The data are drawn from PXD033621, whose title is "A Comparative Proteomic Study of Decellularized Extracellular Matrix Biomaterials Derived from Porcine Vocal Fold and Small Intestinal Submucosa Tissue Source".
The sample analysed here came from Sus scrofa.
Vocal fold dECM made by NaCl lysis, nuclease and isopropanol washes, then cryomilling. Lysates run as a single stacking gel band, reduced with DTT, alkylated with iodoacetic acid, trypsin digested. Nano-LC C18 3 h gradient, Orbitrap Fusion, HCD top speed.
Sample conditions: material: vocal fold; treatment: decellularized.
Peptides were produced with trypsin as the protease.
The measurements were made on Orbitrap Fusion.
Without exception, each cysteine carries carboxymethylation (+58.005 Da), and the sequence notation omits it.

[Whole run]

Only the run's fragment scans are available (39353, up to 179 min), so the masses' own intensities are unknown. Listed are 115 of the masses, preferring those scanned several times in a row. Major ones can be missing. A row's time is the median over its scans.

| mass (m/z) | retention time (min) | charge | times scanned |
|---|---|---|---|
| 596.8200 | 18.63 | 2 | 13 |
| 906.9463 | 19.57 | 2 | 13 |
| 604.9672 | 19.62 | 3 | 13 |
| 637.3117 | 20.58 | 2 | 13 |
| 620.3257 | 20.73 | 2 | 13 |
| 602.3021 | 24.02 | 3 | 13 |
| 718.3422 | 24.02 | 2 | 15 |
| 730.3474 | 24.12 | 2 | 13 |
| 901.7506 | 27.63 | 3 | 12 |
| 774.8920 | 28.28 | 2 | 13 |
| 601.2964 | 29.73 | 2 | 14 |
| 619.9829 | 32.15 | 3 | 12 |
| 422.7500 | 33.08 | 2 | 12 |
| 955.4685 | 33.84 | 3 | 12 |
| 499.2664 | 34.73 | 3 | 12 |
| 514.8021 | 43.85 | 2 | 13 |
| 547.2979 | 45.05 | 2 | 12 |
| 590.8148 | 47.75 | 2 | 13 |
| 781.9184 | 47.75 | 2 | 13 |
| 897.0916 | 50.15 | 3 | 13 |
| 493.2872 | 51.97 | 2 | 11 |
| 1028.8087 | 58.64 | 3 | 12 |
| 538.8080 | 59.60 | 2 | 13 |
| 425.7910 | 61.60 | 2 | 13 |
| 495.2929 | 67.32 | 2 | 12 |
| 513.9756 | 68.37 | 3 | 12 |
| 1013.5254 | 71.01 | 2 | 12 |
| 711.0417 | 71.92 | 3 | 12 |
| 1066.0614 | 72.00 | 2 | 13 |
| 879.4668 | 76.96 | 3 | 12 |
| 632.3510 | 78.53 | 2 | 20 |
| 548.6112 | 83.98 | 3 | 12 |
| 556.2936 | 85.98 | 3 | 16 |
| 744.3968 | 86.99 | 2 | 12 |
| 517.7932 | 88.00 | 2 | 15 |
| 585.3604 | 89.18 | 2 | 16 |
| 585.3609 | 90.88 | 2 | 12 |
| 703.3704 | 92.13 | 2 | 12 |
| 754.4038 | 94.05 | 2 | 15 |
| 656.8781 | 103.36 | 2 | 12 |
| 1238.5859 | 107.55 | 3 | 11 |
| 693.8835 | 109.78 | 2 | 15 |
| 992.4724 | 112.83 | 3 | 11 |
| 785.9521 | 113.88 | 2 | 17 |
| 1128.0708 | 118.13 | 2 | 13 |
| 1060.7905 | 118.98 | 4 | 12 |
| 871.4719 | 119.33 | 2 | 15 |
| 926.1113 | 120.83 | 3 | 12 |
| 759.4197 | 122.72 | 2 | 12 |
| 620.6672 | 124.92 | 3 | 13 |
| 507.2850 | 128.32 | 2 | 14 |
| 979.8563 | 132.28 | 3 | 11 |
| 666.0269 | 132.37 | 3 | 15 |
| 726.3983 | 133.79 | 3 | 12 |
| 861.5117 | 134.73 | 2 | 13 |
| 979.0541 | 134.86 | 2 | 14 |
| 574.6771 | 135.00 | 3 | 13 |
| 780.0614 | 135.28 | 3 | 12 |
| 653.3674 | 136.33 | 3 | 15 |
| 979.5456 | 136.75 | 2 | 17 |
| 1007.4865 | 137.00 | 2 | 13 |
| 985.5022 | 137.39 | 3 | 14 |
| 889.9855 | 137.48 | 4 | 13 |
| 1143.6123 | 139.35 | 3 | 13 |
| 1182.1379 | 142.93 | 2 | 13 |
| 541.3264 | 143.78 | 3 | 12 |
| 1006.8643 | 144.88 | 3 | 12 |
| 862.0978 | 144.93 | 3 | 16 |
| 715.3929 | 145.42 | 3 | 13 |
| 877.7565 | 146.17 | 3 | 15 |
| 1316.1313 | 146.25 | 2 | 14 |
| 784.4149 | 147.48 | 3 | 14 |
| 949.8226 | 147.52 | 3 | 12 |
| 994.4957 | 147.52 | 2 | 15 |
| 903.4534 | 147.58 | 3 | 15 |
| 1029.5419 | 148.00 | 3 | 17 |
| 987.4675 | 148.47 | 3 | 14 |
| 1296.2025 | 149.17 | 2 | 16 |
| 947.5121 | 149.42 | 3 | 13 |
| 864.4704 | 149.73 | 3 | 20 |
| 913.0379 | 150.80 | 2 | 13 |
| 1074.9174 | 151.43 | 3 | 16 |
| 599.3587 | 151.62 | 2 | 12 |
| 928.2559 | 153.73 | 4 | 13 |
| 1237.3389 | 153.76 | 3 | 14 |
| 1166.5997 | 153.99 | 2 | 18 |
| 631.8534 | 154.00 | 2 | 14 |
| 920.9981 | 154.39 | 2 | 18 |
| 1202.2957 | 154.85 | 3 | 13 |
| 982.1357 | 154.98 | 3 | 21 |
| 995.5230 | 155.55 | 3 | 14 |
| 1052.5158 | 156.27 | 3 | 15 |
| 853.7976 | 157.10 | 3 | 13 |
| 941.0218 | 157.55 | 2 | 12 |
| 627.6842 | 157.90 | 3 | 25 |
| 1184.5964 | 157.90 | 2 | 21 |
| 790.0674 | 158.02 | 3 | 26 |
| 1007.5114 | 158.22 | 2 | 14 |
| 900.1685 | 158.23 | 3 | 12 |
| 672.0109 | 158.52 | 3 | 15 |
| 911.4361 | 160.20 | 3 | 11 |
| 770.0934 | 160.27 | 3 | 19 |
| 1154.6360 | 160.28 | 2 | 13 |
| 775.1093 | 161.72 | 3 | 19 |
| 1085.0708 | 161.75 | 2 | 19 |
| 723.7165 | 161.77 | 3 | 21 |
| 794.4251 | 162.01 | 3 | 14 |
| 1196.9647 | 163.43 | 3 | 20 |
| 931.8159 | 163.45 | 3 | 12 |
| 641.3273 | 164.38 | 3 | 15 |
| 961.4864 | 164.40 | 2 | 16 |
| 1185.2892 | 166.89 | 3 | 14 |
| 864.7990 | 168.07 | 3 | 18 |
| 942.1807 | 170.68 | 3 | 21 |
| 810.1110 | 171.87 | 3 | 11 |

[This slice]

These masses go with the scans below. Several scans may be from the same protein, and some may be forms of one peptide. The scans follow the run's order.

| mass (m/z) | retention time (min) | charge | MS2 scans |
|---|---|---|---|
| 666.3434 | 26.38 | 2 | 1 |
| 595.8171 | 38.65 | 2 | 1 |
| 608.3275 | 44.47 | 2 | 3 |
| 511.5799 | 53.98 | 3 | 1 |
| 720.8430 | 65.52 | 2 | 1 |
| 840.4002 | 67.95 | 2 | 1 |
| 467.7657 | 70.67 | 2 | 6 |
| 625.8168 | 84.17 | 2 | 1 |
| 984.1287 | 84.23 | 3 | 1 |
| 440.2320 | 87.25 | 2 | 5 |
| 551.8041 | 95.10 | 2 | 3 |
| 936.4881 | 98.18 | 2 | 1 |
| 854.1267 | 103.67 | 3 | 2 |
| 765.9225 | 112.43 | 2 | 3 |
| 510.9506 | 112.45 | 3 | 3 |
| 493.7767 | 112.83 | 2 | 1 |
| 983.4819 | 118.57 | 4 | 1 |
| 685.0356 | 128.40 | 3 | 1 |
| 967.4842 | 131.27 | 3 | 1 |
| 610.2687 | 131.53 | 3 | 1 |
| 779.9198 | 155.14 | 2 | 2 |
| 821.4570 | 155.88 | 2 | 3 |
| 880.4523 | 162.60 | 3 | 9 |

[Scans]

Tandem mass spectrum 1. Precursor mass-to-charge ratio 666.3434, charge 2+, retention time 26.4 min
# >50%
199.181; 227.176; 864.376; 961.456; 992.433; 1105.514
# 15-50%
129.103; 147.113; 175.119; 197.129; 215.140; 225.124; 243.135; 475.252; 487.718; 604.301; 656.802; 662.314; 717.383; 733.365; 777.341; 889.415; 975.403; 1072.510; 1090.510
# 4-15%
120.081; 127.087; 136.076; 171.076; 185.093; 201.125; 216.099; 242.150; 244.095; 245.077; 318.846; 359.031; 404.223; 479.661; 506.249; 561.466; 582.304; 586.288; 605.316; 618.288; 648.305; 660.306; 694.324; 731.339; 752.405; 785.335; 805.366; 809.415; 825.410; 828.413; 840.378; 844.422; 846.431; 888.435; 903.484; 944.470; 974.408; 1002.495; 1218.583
ID: ILIQSDEETQR
ID confidence: very strong, 99%
Alternative assignments: n/a
Assigned peaks:
ion	m/z
y1	175.119
a2	199.181
int QS	216.099
b2	227.176
int IQ	242.150
int DE	245.077
y3	404.223
y8-H2O^2+	487.718
y5	662.314
y6	777.341
y7	864.376
y8-H2O	974.408
y8-NH3	975.403
y8	992.433
y9	1105.514
y10	1218.583

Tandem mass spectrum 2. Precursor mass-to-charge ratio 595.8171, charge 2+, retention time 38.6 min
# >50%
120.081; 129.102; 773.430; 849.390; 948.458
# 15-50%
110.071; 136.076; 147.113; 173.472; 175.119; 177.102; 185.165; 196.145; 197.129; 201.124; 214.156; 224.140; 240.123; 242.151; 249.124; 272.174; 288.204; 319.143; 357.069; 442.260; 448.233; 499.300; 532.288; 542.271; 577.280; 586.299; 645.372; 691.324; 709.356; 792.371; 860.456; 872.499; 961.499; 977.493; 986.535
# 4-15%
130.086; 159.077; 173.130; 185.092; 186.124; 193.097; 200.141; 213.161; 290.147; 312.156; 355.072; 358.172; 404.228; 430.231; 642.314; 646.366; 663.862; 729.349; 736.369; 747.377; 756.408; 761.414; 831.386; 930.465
ID: GFNVQLQQTR
ID confidence: very strong, 99%
Alternative assignments: n/a
Assigned peaks:
ion	m/z
immonium F	120.081
y1	175.119
a2	177.102
b3	319.143
int QQT	358.172
y3	404.228
y4	532.288
y5	645.372
y6-NH3	756.408
y6	773.430
y7	872.499
y8	986.535

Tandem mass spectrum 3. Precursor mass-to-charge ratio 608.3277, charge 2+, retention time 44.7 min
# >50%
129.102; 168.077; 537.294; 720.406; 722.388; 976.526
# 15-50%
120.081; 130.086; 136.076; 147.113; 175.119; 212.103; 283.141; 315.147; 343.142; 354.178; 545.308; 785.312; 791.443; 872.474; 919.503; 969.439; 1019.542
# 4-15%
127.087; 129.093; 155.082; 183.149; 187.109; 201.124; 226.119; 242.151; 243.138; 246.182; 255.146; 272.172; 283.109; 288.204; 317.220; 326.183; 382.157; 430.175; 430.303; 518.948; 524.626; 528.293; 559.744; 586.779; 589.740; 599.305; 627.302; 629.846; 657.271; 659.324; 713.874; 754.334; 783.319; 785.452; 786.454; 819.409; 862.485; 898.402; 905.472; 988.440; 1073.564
ID: AAPGGAAPTIFSR
ID confidence: very strong, 99%
Alternative assignments: n/a
Assigned peaks:
ion	m/z
immonium F	120.081
y1	175.119
int PGG	212.103
int APG	226.119
int APGG	283.141
a5	326.183
b5	354.178
y11-H2O^2+	528.293
y11^2+	537.294
y6	720.406
y7	791.443
y8	862.485
y9	919.503
y10	976.526

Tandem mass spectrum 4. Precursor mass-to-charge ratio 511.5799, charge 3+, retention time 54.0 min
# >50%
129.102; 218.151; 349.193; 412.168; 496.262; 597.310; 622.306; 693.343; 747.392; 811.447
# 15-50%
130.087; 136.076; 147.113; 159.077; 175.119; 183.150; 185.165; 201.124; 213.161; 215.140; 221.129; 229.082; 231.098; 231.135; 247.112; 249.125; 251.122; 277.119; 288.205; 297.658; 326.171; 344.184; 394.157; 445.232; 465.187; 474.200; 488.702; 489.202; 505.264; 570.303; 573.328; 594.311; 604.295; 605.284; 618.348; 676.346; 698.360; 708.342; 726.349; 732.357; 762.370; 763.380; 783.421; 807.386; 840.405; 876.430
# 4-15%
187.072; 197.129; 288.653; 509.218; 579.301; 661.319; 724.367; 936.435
ID: CLHPLANETFMAK
ID confidence: very strong, 99%
Alternative assignments: n/a
Assigned peaks:
ion	m/z
y1-H2O	129.102
y1-NH3	130.087
y1	147.113
y2-NH3	201.124
y2	218.151
a2	247.112
y3	349.193
b3-H2O	394.157
b3	412.168
y4	496.262
b4	509.218
y5-H2O	579.301
a5	594.311
y5	597.310
b5-H2O	604.295
b5	622.306
b6	693.343
y6-H2O	708.342
y6	726.349
b7	807.386
y7	840.405
b8	936.435

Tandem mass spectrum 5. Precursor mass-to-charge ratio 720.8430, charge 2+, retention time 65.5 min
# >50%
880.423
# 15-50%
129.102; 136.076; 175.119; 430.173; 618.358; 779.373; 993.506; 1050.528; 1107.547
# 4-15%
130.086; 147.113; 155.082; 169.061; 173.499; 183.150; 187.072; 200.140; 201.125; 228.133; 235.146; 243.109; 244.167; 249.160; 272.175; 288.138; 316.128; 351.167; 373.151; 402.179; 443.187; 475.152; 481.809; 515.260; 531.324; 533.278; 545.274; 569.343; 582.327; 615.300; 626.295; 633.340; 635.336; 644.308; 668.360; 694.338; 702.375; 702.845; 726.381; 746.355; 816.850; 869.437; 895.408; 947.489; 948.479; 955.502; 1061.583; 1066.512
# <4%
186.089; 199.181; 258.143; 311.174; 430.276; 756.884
ID: EGFGGLTCSTAAIR
ID confidence: very strong, 99%
Alternative assignments: n/a
Assigned peaks:
ion	m/z
b2-H2O	169.061
y1	175.119
b2	187.072
int GGL	228.133
b3-H2O	316.128
b4-H2O	373.151
b5-H2O	430.173
y4	430.276
y5	531.324
y11-H2O^2+	545.274
y6	618.358
b7-H2O	644.308
y7	779.373
y8	880.423
y9	993.506
y10	1050.528
y11	1107.547

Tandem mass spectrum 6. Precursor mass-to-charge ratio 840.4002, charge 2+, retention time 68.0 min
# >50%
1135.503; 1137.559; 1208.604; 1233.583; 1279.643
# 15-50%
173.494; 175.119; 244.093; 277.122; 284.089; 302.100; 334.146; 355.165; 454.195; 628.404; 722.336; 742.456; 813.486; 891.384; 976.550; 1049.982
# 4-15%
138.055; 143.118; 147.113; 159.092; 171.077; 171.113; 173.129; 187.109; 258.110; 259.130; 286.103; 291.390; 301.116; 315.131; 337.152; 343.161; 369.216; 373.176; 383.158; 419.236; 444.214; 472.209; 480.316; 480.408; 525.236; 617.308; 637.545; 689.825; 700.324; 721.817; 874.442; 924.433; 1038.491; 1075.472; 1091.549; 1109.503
ID: EGDVAACYANPSLALK
ID confidence: very strong, 99%
Alternative assignments: n/a
Assigned peaks:
ion	m/z
y1	147.113
b3-H2O	284.089
b3	302.100
int GDVA	343.161
int PSLA	369.216
b4-H2O	383.158
a5	444.214
b5-H2O	454.195
b5	472.209
b6-H2O	525.236
y6	628.404
y7	742.456
y8	813.486
y9	976.550
y10	1137.559
y11	1208.604
y12	1279.643

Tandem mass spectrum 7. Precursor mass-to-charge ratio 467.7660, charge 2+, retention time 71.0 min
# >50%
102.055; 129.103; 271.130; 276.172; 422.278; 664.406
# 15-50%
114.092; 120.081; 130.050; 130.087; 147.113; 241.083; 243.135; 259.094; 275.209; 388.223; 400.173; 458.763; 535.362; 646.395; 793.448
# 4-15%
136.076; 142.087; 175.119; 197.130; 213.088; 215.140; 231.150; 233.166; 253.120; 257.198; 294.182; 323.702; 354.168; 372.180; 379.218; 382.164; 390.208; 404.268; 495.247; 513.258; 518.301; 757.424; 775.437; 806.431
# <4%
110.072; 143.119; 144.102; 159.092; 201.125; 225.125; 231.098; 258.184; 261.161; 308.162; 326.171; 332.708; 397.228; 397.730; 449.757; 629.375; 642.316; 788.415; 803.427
ID: unidentified

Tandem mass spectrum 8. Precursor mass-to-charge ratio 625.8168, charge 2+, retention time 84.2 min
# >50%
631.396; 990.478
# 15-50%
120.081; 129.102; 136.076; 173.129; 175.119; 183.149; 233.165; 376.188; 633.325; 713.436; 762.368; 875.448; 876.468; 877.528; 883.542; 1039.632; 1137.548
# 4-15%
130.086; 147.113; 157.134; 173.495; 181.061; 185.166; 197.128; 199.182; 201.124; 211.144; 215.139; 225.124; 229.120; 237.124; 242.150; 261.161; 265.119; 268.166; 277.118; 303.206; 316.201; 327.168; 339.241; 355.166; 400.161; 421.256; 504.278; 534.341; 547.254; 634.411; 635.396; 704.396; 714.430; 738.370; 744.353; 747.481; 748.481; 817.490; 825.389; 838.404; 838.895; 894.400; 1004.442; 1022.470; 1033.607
ID: IFDLEETLDR
ID confidence: very strong, 99%
Alternative assignments: n/a
Assigned peaks:
ion	m/z
immonium F	120.081
y1	175.119
a2	233.165
b2	261.161
b3	376.188
y4	504.278
y5	633.325
y6-H2O	744.353
y6	762.368
y7	875.448
y8	990.478
y9	1137.548

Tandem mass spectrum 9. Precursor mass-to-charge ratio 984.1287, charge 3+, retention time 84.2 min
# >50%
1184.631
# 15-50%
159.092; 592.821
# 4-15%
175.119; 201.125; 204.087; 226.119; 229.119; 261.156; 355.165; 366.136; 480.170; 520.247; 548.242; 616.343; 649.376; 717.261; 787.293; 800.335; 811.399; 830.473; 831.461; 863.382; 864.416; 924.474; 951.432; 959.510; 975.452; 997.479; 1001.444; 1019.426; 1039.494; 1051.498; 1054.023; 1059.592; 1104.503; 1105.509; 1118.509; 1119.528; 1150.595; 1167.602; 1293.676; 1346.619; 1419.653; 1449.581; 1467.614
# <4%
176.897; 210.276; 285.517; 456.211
ID: VETGTSSQNDVDM[+15.9949]SWIPQETLNQINK
ID confidence: strong, 90%
Alternative assignments: n/a
Assigned peaks:
ion	m/z
immonium W	159.092
a2	201.125
int PQ	226.119
b2	229.119
y2	261.156
int PQET	456.211
y10^2+	592.821
y5	616.343
y7	830.473
y8	959.510
b10	1019.426
b11	1118.509
y10-NH3	1167.602
y10	1184.631
b14-H2O	1449.581
b14	1467.614

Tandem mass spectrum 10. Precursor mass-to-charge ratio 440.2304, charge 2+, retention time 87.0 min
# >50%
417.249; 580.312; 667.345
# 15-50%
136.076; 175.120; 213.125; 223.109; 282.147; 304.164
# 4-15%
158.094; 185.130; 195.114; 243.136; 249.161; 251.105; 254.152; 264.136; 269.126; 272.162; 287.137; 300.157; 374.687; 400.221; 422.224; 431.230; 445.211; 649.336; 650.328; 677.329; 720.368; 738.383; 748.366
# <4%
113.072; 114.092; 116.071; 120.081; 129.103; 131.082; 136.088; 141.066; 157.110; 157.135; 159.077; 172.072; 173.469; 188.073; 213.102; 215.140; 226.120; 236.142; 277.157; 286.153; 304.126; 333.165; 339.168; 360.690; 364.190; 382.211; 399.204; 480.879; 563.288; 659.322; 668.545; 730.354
ID: unassigned

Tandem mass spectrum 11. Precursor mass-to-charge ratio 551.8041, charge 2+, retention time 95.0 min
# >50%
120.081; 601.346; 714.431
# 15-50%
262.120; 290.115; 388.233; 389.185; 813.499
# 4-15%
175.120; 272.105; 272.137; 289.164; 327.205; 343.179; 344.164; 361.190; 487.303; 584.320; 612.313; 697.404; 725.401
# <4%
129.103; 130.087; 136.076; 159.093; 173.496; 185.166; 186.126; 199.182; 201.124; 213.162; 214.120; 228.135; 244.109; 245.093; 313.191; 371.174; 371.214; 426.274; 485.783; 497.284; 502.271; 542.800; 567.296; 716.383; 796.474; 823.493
ID: KEMLVNVGGR
ID confidence: very strong, 99%
Alternative assignments: n/a
Assigned peaks:
ion	m/z
y1	175.120
int LV-CO	185.166
int VN-CO	186.126
int LV	213.162
int VN	214.120
y3-NH3	272.137
y3	289.164
int VNV	313.191
int LVN	327.205
a3	361.190
b3-H2O	371.174
y4	388.233
b3	389.185
int LVNV	426.274
b4	502.271
parent-H2O^2+	542.800
b5-NH3	584.320
b5	601.346
y7-NH3	697.404
y7	714.431

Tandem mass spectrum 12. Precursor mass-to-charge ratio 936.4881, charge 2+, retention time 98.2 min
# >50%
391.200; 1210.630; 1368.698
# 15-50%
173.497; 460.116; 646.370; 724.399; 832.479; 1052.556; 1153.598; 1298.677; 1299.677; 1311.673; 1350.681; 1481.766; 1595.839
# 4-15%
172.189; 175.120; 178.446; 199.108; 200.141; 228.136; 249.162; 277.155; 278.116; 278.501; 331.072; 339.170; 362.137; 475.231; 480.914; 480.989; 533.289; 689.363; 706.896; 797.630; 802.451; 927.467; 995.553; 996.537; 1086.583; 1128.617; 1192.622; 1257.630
ID: IYNLGTGTGYSVLQMVR
ID confidence: very strong, 99%
Alternative assignments: n/a
Assigned peaks:
ion	m/z
y1	175.120
int NL-CO	200.141
int NL	228.136
a2	249.162
b2	277.155
int YN	278.116
b3	391.200
y4	533.289
y5	646.370
y7	832.479
parent-H2O^2+	927.467
y8	995.553
y9	1052.556
y10	1153.598
y11-H2O	1192.622
y11	1210.630
y12	1311.673
y13-H2O	1350.681
y13	1368.698
y14	1481.766
y15	1595.839

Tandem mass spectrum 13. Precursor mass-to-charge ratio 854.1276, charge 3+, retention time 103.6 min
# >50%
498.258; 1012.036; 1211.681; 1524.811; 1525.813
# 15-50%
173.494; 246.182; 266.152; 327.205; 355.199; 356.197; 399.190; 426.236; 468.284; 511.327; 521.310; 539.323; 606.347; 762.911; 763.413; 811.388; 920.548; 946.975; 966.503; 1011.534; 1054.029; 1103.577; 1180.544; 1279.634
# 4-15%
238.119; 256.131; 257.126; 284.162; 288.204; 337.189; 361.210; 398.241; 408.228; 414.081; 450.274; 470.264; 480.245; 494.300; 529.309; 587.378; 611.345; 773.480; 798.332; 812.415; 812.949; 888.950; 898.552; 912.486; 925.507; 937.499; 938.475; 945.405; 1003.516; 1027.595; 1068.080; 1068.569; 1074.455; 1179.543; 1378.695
ID: APSVALPTAQ[+0.9840]VPTDPGHFSVLLDVK
ID confidence: strong, 95%
Alternative assignments: n/a
Assigned peaks:
ion	m/z
b3-H2O	238.119
y2	246.182
b3	256.131
int PSV-H2O	266.152
int PSV	284.162
a4	327.205
b4-H2O	337.189
b4	355.199
y3	361.210
a5	398.241
int PTAQ[+0.9840]	399.190
b5-H2O	408.228
b5	426.236
int PSVAL	468.284
int PTAQ[+0.9840]V	498.258
a6	511.327
b6-H2O	521.310
y9^2+	529.309
b6	539.323
y5	587.378
y11^2+	606.347
y14^2+	762.911
y14^2+ isotope	763.413
y7	773.480
b17-NH3^2+	812.415
y17^2+	912.486
y8	920.548
b10	937.499
y19^2+	1011.534
y19^2+ isotope	1012.036
y20^2+	1068.080
y11	1211.681
y14	1524.811
y14 isotope	1525.813

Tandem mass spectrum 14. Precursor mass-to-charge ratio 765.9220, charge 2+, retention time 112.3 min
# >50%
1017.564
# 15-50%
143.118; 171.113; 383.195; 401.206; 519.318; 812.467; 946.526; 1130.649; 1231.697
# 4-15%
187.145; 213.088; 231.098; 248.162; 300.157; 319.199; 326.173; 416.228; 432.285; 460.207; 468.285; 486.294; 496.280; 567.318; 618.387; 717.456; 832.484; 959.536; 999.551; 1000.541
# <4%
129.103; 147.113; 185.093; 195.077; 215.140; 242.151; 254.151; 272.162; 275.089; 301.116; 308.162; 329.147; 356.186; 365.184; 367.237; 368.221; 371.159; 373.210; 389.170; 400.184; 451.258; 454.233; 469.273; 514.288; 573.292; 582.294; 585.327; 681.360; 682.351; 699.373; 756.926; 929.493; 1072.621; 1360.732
ID: GLETIANDVVSLATK
ID confidence: very strong, 99%
Alternative assignments: n/a
Assigned peaks:
ion	m/z
y1-H2O	129.103
a2	143.118
y1	147.113
b2	171.113
int TI-CO	187.145
int ET-H2O	213.088
int TI	215.140
int ET	231.098
y2	248.162
a3	272.162
b3	300.157
int AND	301.116
y3	319.199
int NDV	329.147
a4	373.210
b4-H2O	383.195
int ANDV	400.184
b4	401.206
y4	432.285
a5	486.294
b5-H2O	496.280
b5	514.288
y5	519.318
b6-H2O	567.318
b6	585.327
y6	618.387
b7-H2O	681.360
b7-NH3	682.351
b7	699.373
y7	717.456
parent-H2O^2+	756.926
y8	832.484
y9-NH3	929.493
y9	946.526
y10-H2O	999.551
y10-NH3	1000.541
y10	1017.564
y11	1130.649
y12	1231.697
y13	1360.732

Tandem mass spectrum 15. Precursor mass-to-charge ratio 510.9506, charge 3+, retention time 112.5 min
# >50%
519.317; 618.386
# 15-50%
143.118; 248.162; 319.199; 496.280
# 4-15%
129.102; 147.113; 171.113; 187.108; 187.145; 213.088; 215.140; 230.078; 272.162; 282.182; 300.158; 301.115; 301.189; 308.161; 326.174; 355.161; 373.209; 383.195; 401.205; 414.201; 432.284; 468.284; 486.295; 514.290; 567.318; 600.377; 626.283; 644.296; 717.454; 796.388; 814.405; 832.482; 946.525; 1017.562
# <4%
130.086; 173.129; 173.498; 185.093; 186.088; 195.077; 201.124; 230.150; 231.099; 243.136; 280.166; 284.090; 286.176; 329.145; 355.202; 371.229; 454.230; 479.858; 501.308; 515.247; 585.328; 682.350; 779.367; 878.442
Same neutral mass as scan 14, at another charge and at about the same time. Recurring here: scan 14's y3, y4, y5, y6, y7, y8, y9 and y10.
ID: GLETIANDVVSLATK
ID confidence: very strong, 99%
Alternative assignments: n/a
Assigned peaks:
ion	m/z
y1-H2O	129.102
y1-NH3	130.086
a2	143.118
y1	147.113
b2	171.113
int SL-CO	173.129
int AN	186.088
int VS	187.108
int TI-CO	187.145
int SL	201.124
int ET-H2O	213.088
int TI	215.140
int ND	230.078
y2-H2O	230.150
int ET	231.099
int LE	243.136
y2	248.162
a3	272.162
int TIA	286.176
b3	300.158
int AND	301.115
y3-H2O	301.189
y3	319.199
int NDV	329.145
int VSLA	371.229
a4	373.209
b4-H2O	383.195
b4	401.205
int IAND	414.201
y4	432.284
a5	486.295
b5-H2O	496.280
y5-H2O	501.308
b5	514.290
y5	519.317
b6-H2O	567.318
b6	585.328
y6-H2O	600.377
y6	618.386
b7-NH3	682.350
y7	717.454
b8-H2O	796.388
b8	814.405
y8	832.482
y9	946.525
y10	1017.562

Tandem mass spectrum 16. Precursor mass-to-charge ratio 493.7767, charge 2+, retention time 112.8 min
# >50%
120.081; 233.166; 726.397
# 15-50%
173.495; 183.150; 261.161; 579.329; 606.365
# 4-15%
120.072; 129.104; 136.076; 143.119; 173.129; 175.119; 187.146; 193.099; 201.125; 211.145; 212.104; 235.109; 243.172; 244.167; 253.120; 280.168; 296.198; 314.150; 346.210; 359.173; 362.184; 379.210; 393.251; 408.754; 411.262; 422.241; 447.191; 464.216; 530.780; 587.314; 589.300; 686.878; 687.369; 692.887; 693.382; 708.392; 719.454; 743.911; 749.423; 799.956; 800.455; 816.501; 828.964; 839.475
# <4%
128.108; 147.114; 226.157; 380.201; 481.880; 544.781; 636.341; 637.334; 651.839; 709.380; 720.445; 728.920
ID: FLFSLFGR
ID confidence: very strong, 99%
Alternative assignments: n/a
Assigned peaks:
ion	m/z
immonium F	120.081
int SL-CO	173.129
y1	175.119
int SL	201.125
a2	233.166
int FS	235.109
b2	261.161
y3-NH3	362.184
y3	379.210
y5	579.329
y6-H2O	708.392
y6	726.397
y7	839.475

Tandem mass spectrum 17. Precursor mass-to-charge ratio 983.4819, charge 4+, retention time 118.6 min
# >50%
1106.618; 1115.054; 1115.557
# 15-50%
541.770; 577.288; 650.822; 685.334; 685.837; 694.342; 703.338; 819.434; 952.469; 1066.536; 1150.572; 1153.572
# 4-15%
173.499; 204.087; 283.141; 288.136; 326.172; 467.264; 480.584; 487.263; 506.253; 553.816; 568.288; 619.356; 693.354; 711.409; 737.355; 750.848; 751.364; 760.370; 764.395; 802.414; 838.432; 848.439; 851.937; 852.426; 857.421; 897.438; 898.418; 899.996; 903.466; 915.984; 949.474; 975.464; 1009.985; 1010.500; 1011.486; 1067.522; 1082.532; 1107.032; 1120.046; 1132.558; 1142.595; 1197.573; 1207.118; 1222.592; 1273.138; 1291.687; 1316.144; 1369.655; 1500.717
ID: HPPPAPADDLAAFSMLAPLDPLGHNYGVYTVTDQSPR
ID confidence: strong, 90%
Alternative assignments: n/a
Assigned peaks:
ion	m/z
int PLD	326.172
y4	487.263
b10^2+	506.253
b11^2+	541.770
b12-H2O^2+	568.288
b12^2+	577.288
b13^2+	650.822
y6-H2O	685.334
b14^2+	694.342
y6	703.338
b15-H2O^2+	750.848
y7	802.414
b9	898.418
y8	903.466
y17^2+	952.469
y18^2+	1009.985
b10	1011.486
y9	1066.536
b11	1082.532
y20^2+	1115.054
y20^2+ isotope	1115.557
y21^2+	1150.572
b12	1153.572
y22^2+	1207.118
y11	1222.592
y24^2+	1316.144
b14-H2O	1369.655
b15-H2O	1500.717

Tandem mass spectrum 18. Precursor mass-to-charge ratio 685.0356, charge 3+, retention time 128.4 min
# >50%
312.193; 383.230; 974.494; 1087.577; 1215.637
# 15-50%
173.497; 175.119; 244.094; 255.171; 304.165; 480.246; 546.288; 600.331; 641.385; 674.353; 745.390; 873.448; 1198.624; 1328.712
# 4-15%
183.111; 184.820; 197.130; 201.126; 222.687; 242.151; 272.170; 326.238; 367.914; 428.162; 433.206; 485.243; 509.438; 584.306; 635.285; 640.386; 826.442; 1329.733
ID: [+27.9949]-IIGAVDQIQLTQAQLEER
ID confidence: strong, 85%
Alternative assignments: n/a
Assigned peaks:
ion	m/z
y1	175.119
int QI	242.151
int DQ	244.094
b2	255.171
y2	304.165
b3	312.193
b4	383.230
y3	433.206
y4	546.288
y5	674.353
y6	745.390
y7	873.448
y8	974.494
y9	1087.577
y10-NH3	1198.624
y10	1215.637
y11	1328.712

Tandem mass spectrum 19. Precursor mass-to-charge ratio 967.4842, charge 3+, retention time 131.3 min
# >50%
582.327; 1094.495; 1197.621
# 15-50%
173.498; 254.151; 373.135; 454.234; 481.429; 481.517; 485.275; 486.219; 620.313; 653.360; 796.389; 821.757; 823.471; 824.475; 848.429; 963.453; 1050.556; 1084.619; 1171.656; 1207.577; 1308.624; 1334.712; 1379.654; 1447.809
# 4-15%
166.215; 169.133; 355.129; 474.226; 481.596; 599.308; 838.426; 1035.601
ID: KLDSLTTSFGFPVGAATLMDEVGMDVAK
ID confidence: strong, 90%
Alternative assignments: n/a
Assigned peaks:
ion	m/z
int PVG	254.151
b11^2+	599.308
y6	620.313
y8	848.429
y9	963.453
b10	1050.556
y10	1094.495
b11	1197.621
y11	1207.577
y12	1308.624
y13	1379.654

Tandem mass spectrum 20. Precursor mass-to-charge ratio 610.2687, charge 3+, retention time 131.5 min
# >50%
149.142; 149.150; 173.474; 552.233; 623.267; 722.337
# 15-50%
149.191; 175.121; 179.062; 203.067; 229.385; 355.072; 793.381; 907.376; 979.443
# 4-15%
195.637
ID: MEAEELFGEAVAMMDR
ID confidence: strong, 90%
Alternative assignments: n/a
Assigned peaks:
ion	m/z
y1	175.121
y4	552.233
y5	623.267
y6	722.337
y7	793.381
y9	979.443

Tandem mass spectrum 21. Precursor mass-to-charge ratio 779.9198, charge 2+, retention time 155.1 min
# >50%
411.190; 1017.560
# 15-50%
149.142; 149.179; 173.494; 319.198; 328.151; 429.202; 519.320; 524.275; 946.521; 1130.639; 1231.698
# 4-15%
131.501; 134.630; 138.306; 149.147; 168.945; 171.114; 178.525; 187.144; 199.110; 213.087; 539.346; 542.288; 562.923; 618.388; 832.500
Against scan 15, the neutral mass is about 28.00 Da heavier. Recurring here: scan 15's y3, y5, y6, y8, y9 and y10. Moved by the same mass: scan 15's b2 to 199.110, b3 to 328.151, b4 to 429.202, b5 to 542.288.
ID: [+27.9949]-GLETIANDVVSLATK
ID confidence: strong, 90%
Alternative assignments: n/a
Assigned peaks:
ion	m/z
a2	171.114
b2	199.110
y3	319.198
b3	328.151
b4-H2O	411.190
b4	429.202
y5	519.320
b5-H2O	524.275
b5	542.288
y6	618.388
y8	832.500
y9	946.521
y10	1017.560
y11	1130.639
y12	1231.698

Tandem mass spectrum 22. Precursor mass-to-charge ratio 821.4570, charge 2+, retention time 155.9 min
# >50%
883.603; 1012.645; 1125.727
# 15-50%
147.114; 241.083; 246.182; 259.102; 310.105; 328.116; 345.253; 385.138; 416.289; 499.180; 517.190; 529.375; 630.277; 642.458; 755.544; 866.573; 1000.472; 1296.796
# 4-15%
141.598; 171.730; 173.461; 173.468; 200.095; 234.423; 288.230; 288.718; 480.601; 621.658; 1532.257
ID: no confident match

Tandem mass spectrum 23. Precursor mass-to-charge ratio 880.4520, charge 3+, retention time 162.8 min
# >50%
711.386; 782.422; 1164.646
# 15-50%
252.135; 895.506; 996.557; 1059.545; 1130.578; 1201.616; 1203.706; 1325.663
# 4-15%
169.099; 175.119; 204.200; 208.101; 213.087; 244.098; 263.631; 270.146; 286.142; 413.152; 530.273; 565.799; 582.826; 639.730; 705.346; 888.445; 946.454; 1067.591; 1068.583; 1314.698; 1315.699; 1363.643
ID: FGEGLLEAELAALCPATLAPYYLR
ID confidence: very strong, 99%
Alternative assignments: n/a
Assigned peaks:
ion	m/z
int PA	169.099
y1	175.119
int PAT-H2O	252.135
int PAT	270.146
y10^2+	582.826
y5	711.386
y6	782.422
y7	895.506
b9	946.454
y8	996.557
b10	1059.545
y9	1067.591
b11	1130.578
y10	1164.646
b12	1201.616
b13	1314.698
b13 isotope	1315.699
y11	1325.663

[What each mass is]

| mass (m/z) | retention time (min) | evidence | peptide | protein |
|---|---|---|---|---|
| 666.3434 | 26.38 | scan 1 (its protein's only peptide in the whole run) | ILIQSDEETQR | UPRT (rests on one peptide) |
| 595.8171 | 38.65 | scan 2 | GFNVQLQQTR | Laminin subunit beta-3 (A0A4X1THV0) |
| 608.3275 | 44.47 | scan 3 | AAPGGAAPTIFSR | HINT2 |
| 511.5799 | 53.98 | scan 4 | CLHPLANETFMAK | Four and a half LIM domains protein 1 (F6PXR6) |
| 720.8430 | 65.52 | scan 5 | EGFGGLTCSTAAIR | Laminin subunit beta-3 (A0A4X1THV0) |
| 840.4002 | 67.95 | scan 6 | EGDVAACYANPSLALK | GALE |
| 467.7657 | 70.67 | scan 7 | not assigned | - |
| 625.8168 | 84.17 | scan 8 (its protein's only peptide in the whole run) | IFDLEETLDR | L-type lectin-like domain-containing protein (A0A8D1KU14) (rests on one peptide) |
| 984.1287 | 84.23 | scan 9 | VETGTSSQNDVDM[+15.9949]SWIPQETLNQINK | Translocon-associated protein subunit alpha (A0A480J3H0) |
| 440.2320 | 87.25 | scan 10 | not assigned | - |
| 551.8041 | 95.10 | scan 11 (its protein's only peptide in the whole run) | KEMLVNVGGR | Potassium voltage-gated channel modifier subfamily G member 4 (A0A8D0XXU4) (rests on one peptide) |
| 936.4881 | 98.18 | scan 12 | IYNLGTGTGYSVLQMVR | GALE |
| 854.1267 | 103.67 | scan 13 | APSVALPTAQ[+0.9840]VPTDPGHFSVLLDVK | HSPB6 |
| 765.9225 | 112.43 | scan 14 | GLETIANDVVSLATK | DLAT |
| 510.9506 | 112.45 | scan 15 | GLETIANDVVSLATK | DLAT |
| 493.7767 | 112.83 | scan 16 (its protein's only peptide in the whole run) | FLFSLFGR | AIMP2 (rests on one peptide) |
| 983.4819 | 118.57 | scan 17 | HPPPAPADDLAAFSMLAPLDPLGHNYGVYTVTDQSPR | CILP2 |
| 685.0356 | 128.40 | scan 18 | [+27.9949]-IIGAVDQIQLTQAQLEER | Caveolae associated protein 1 (A0A8D1CV09) |
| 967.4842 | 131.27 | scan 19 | KLDSLTTSFGFPVGAATLMDEVGMDVAK | HADHA |
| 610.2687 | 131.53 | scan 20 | MEAEELFGEAVAMMDR | Laminin subunit beta-3 (A0A4X1THV0) |
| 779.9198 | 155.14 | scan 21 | [+27.9949]-GLETIANDVVSLATK | DLAT |
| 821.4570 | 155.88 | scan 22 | not assigned | - |
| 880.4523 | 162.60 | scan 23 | FGEGLLEAELAALCPATLAPYYLR | HSPB6 |

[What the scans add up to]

- Scans 2, 5 and 20: 3 peptides of Laminin subunit beta-3 (A0A4X1THV0). These scans cover residues 505-518, 842-851 and 1111-1126 of its 1173 residues.
- Scans 6 and 12: 2 peptides of UDP-glucose 4-epimerase (GALE, A0A4X1VTU2). These scans cover residues 266-282 and 301-316 of its 348 residues.
- Scans 13 and 23: 2 peptides of Heat shock protein beta-6 (HSPB6, A0A4X1TIY7). These scans cover residues 33-81 of its 163 residues.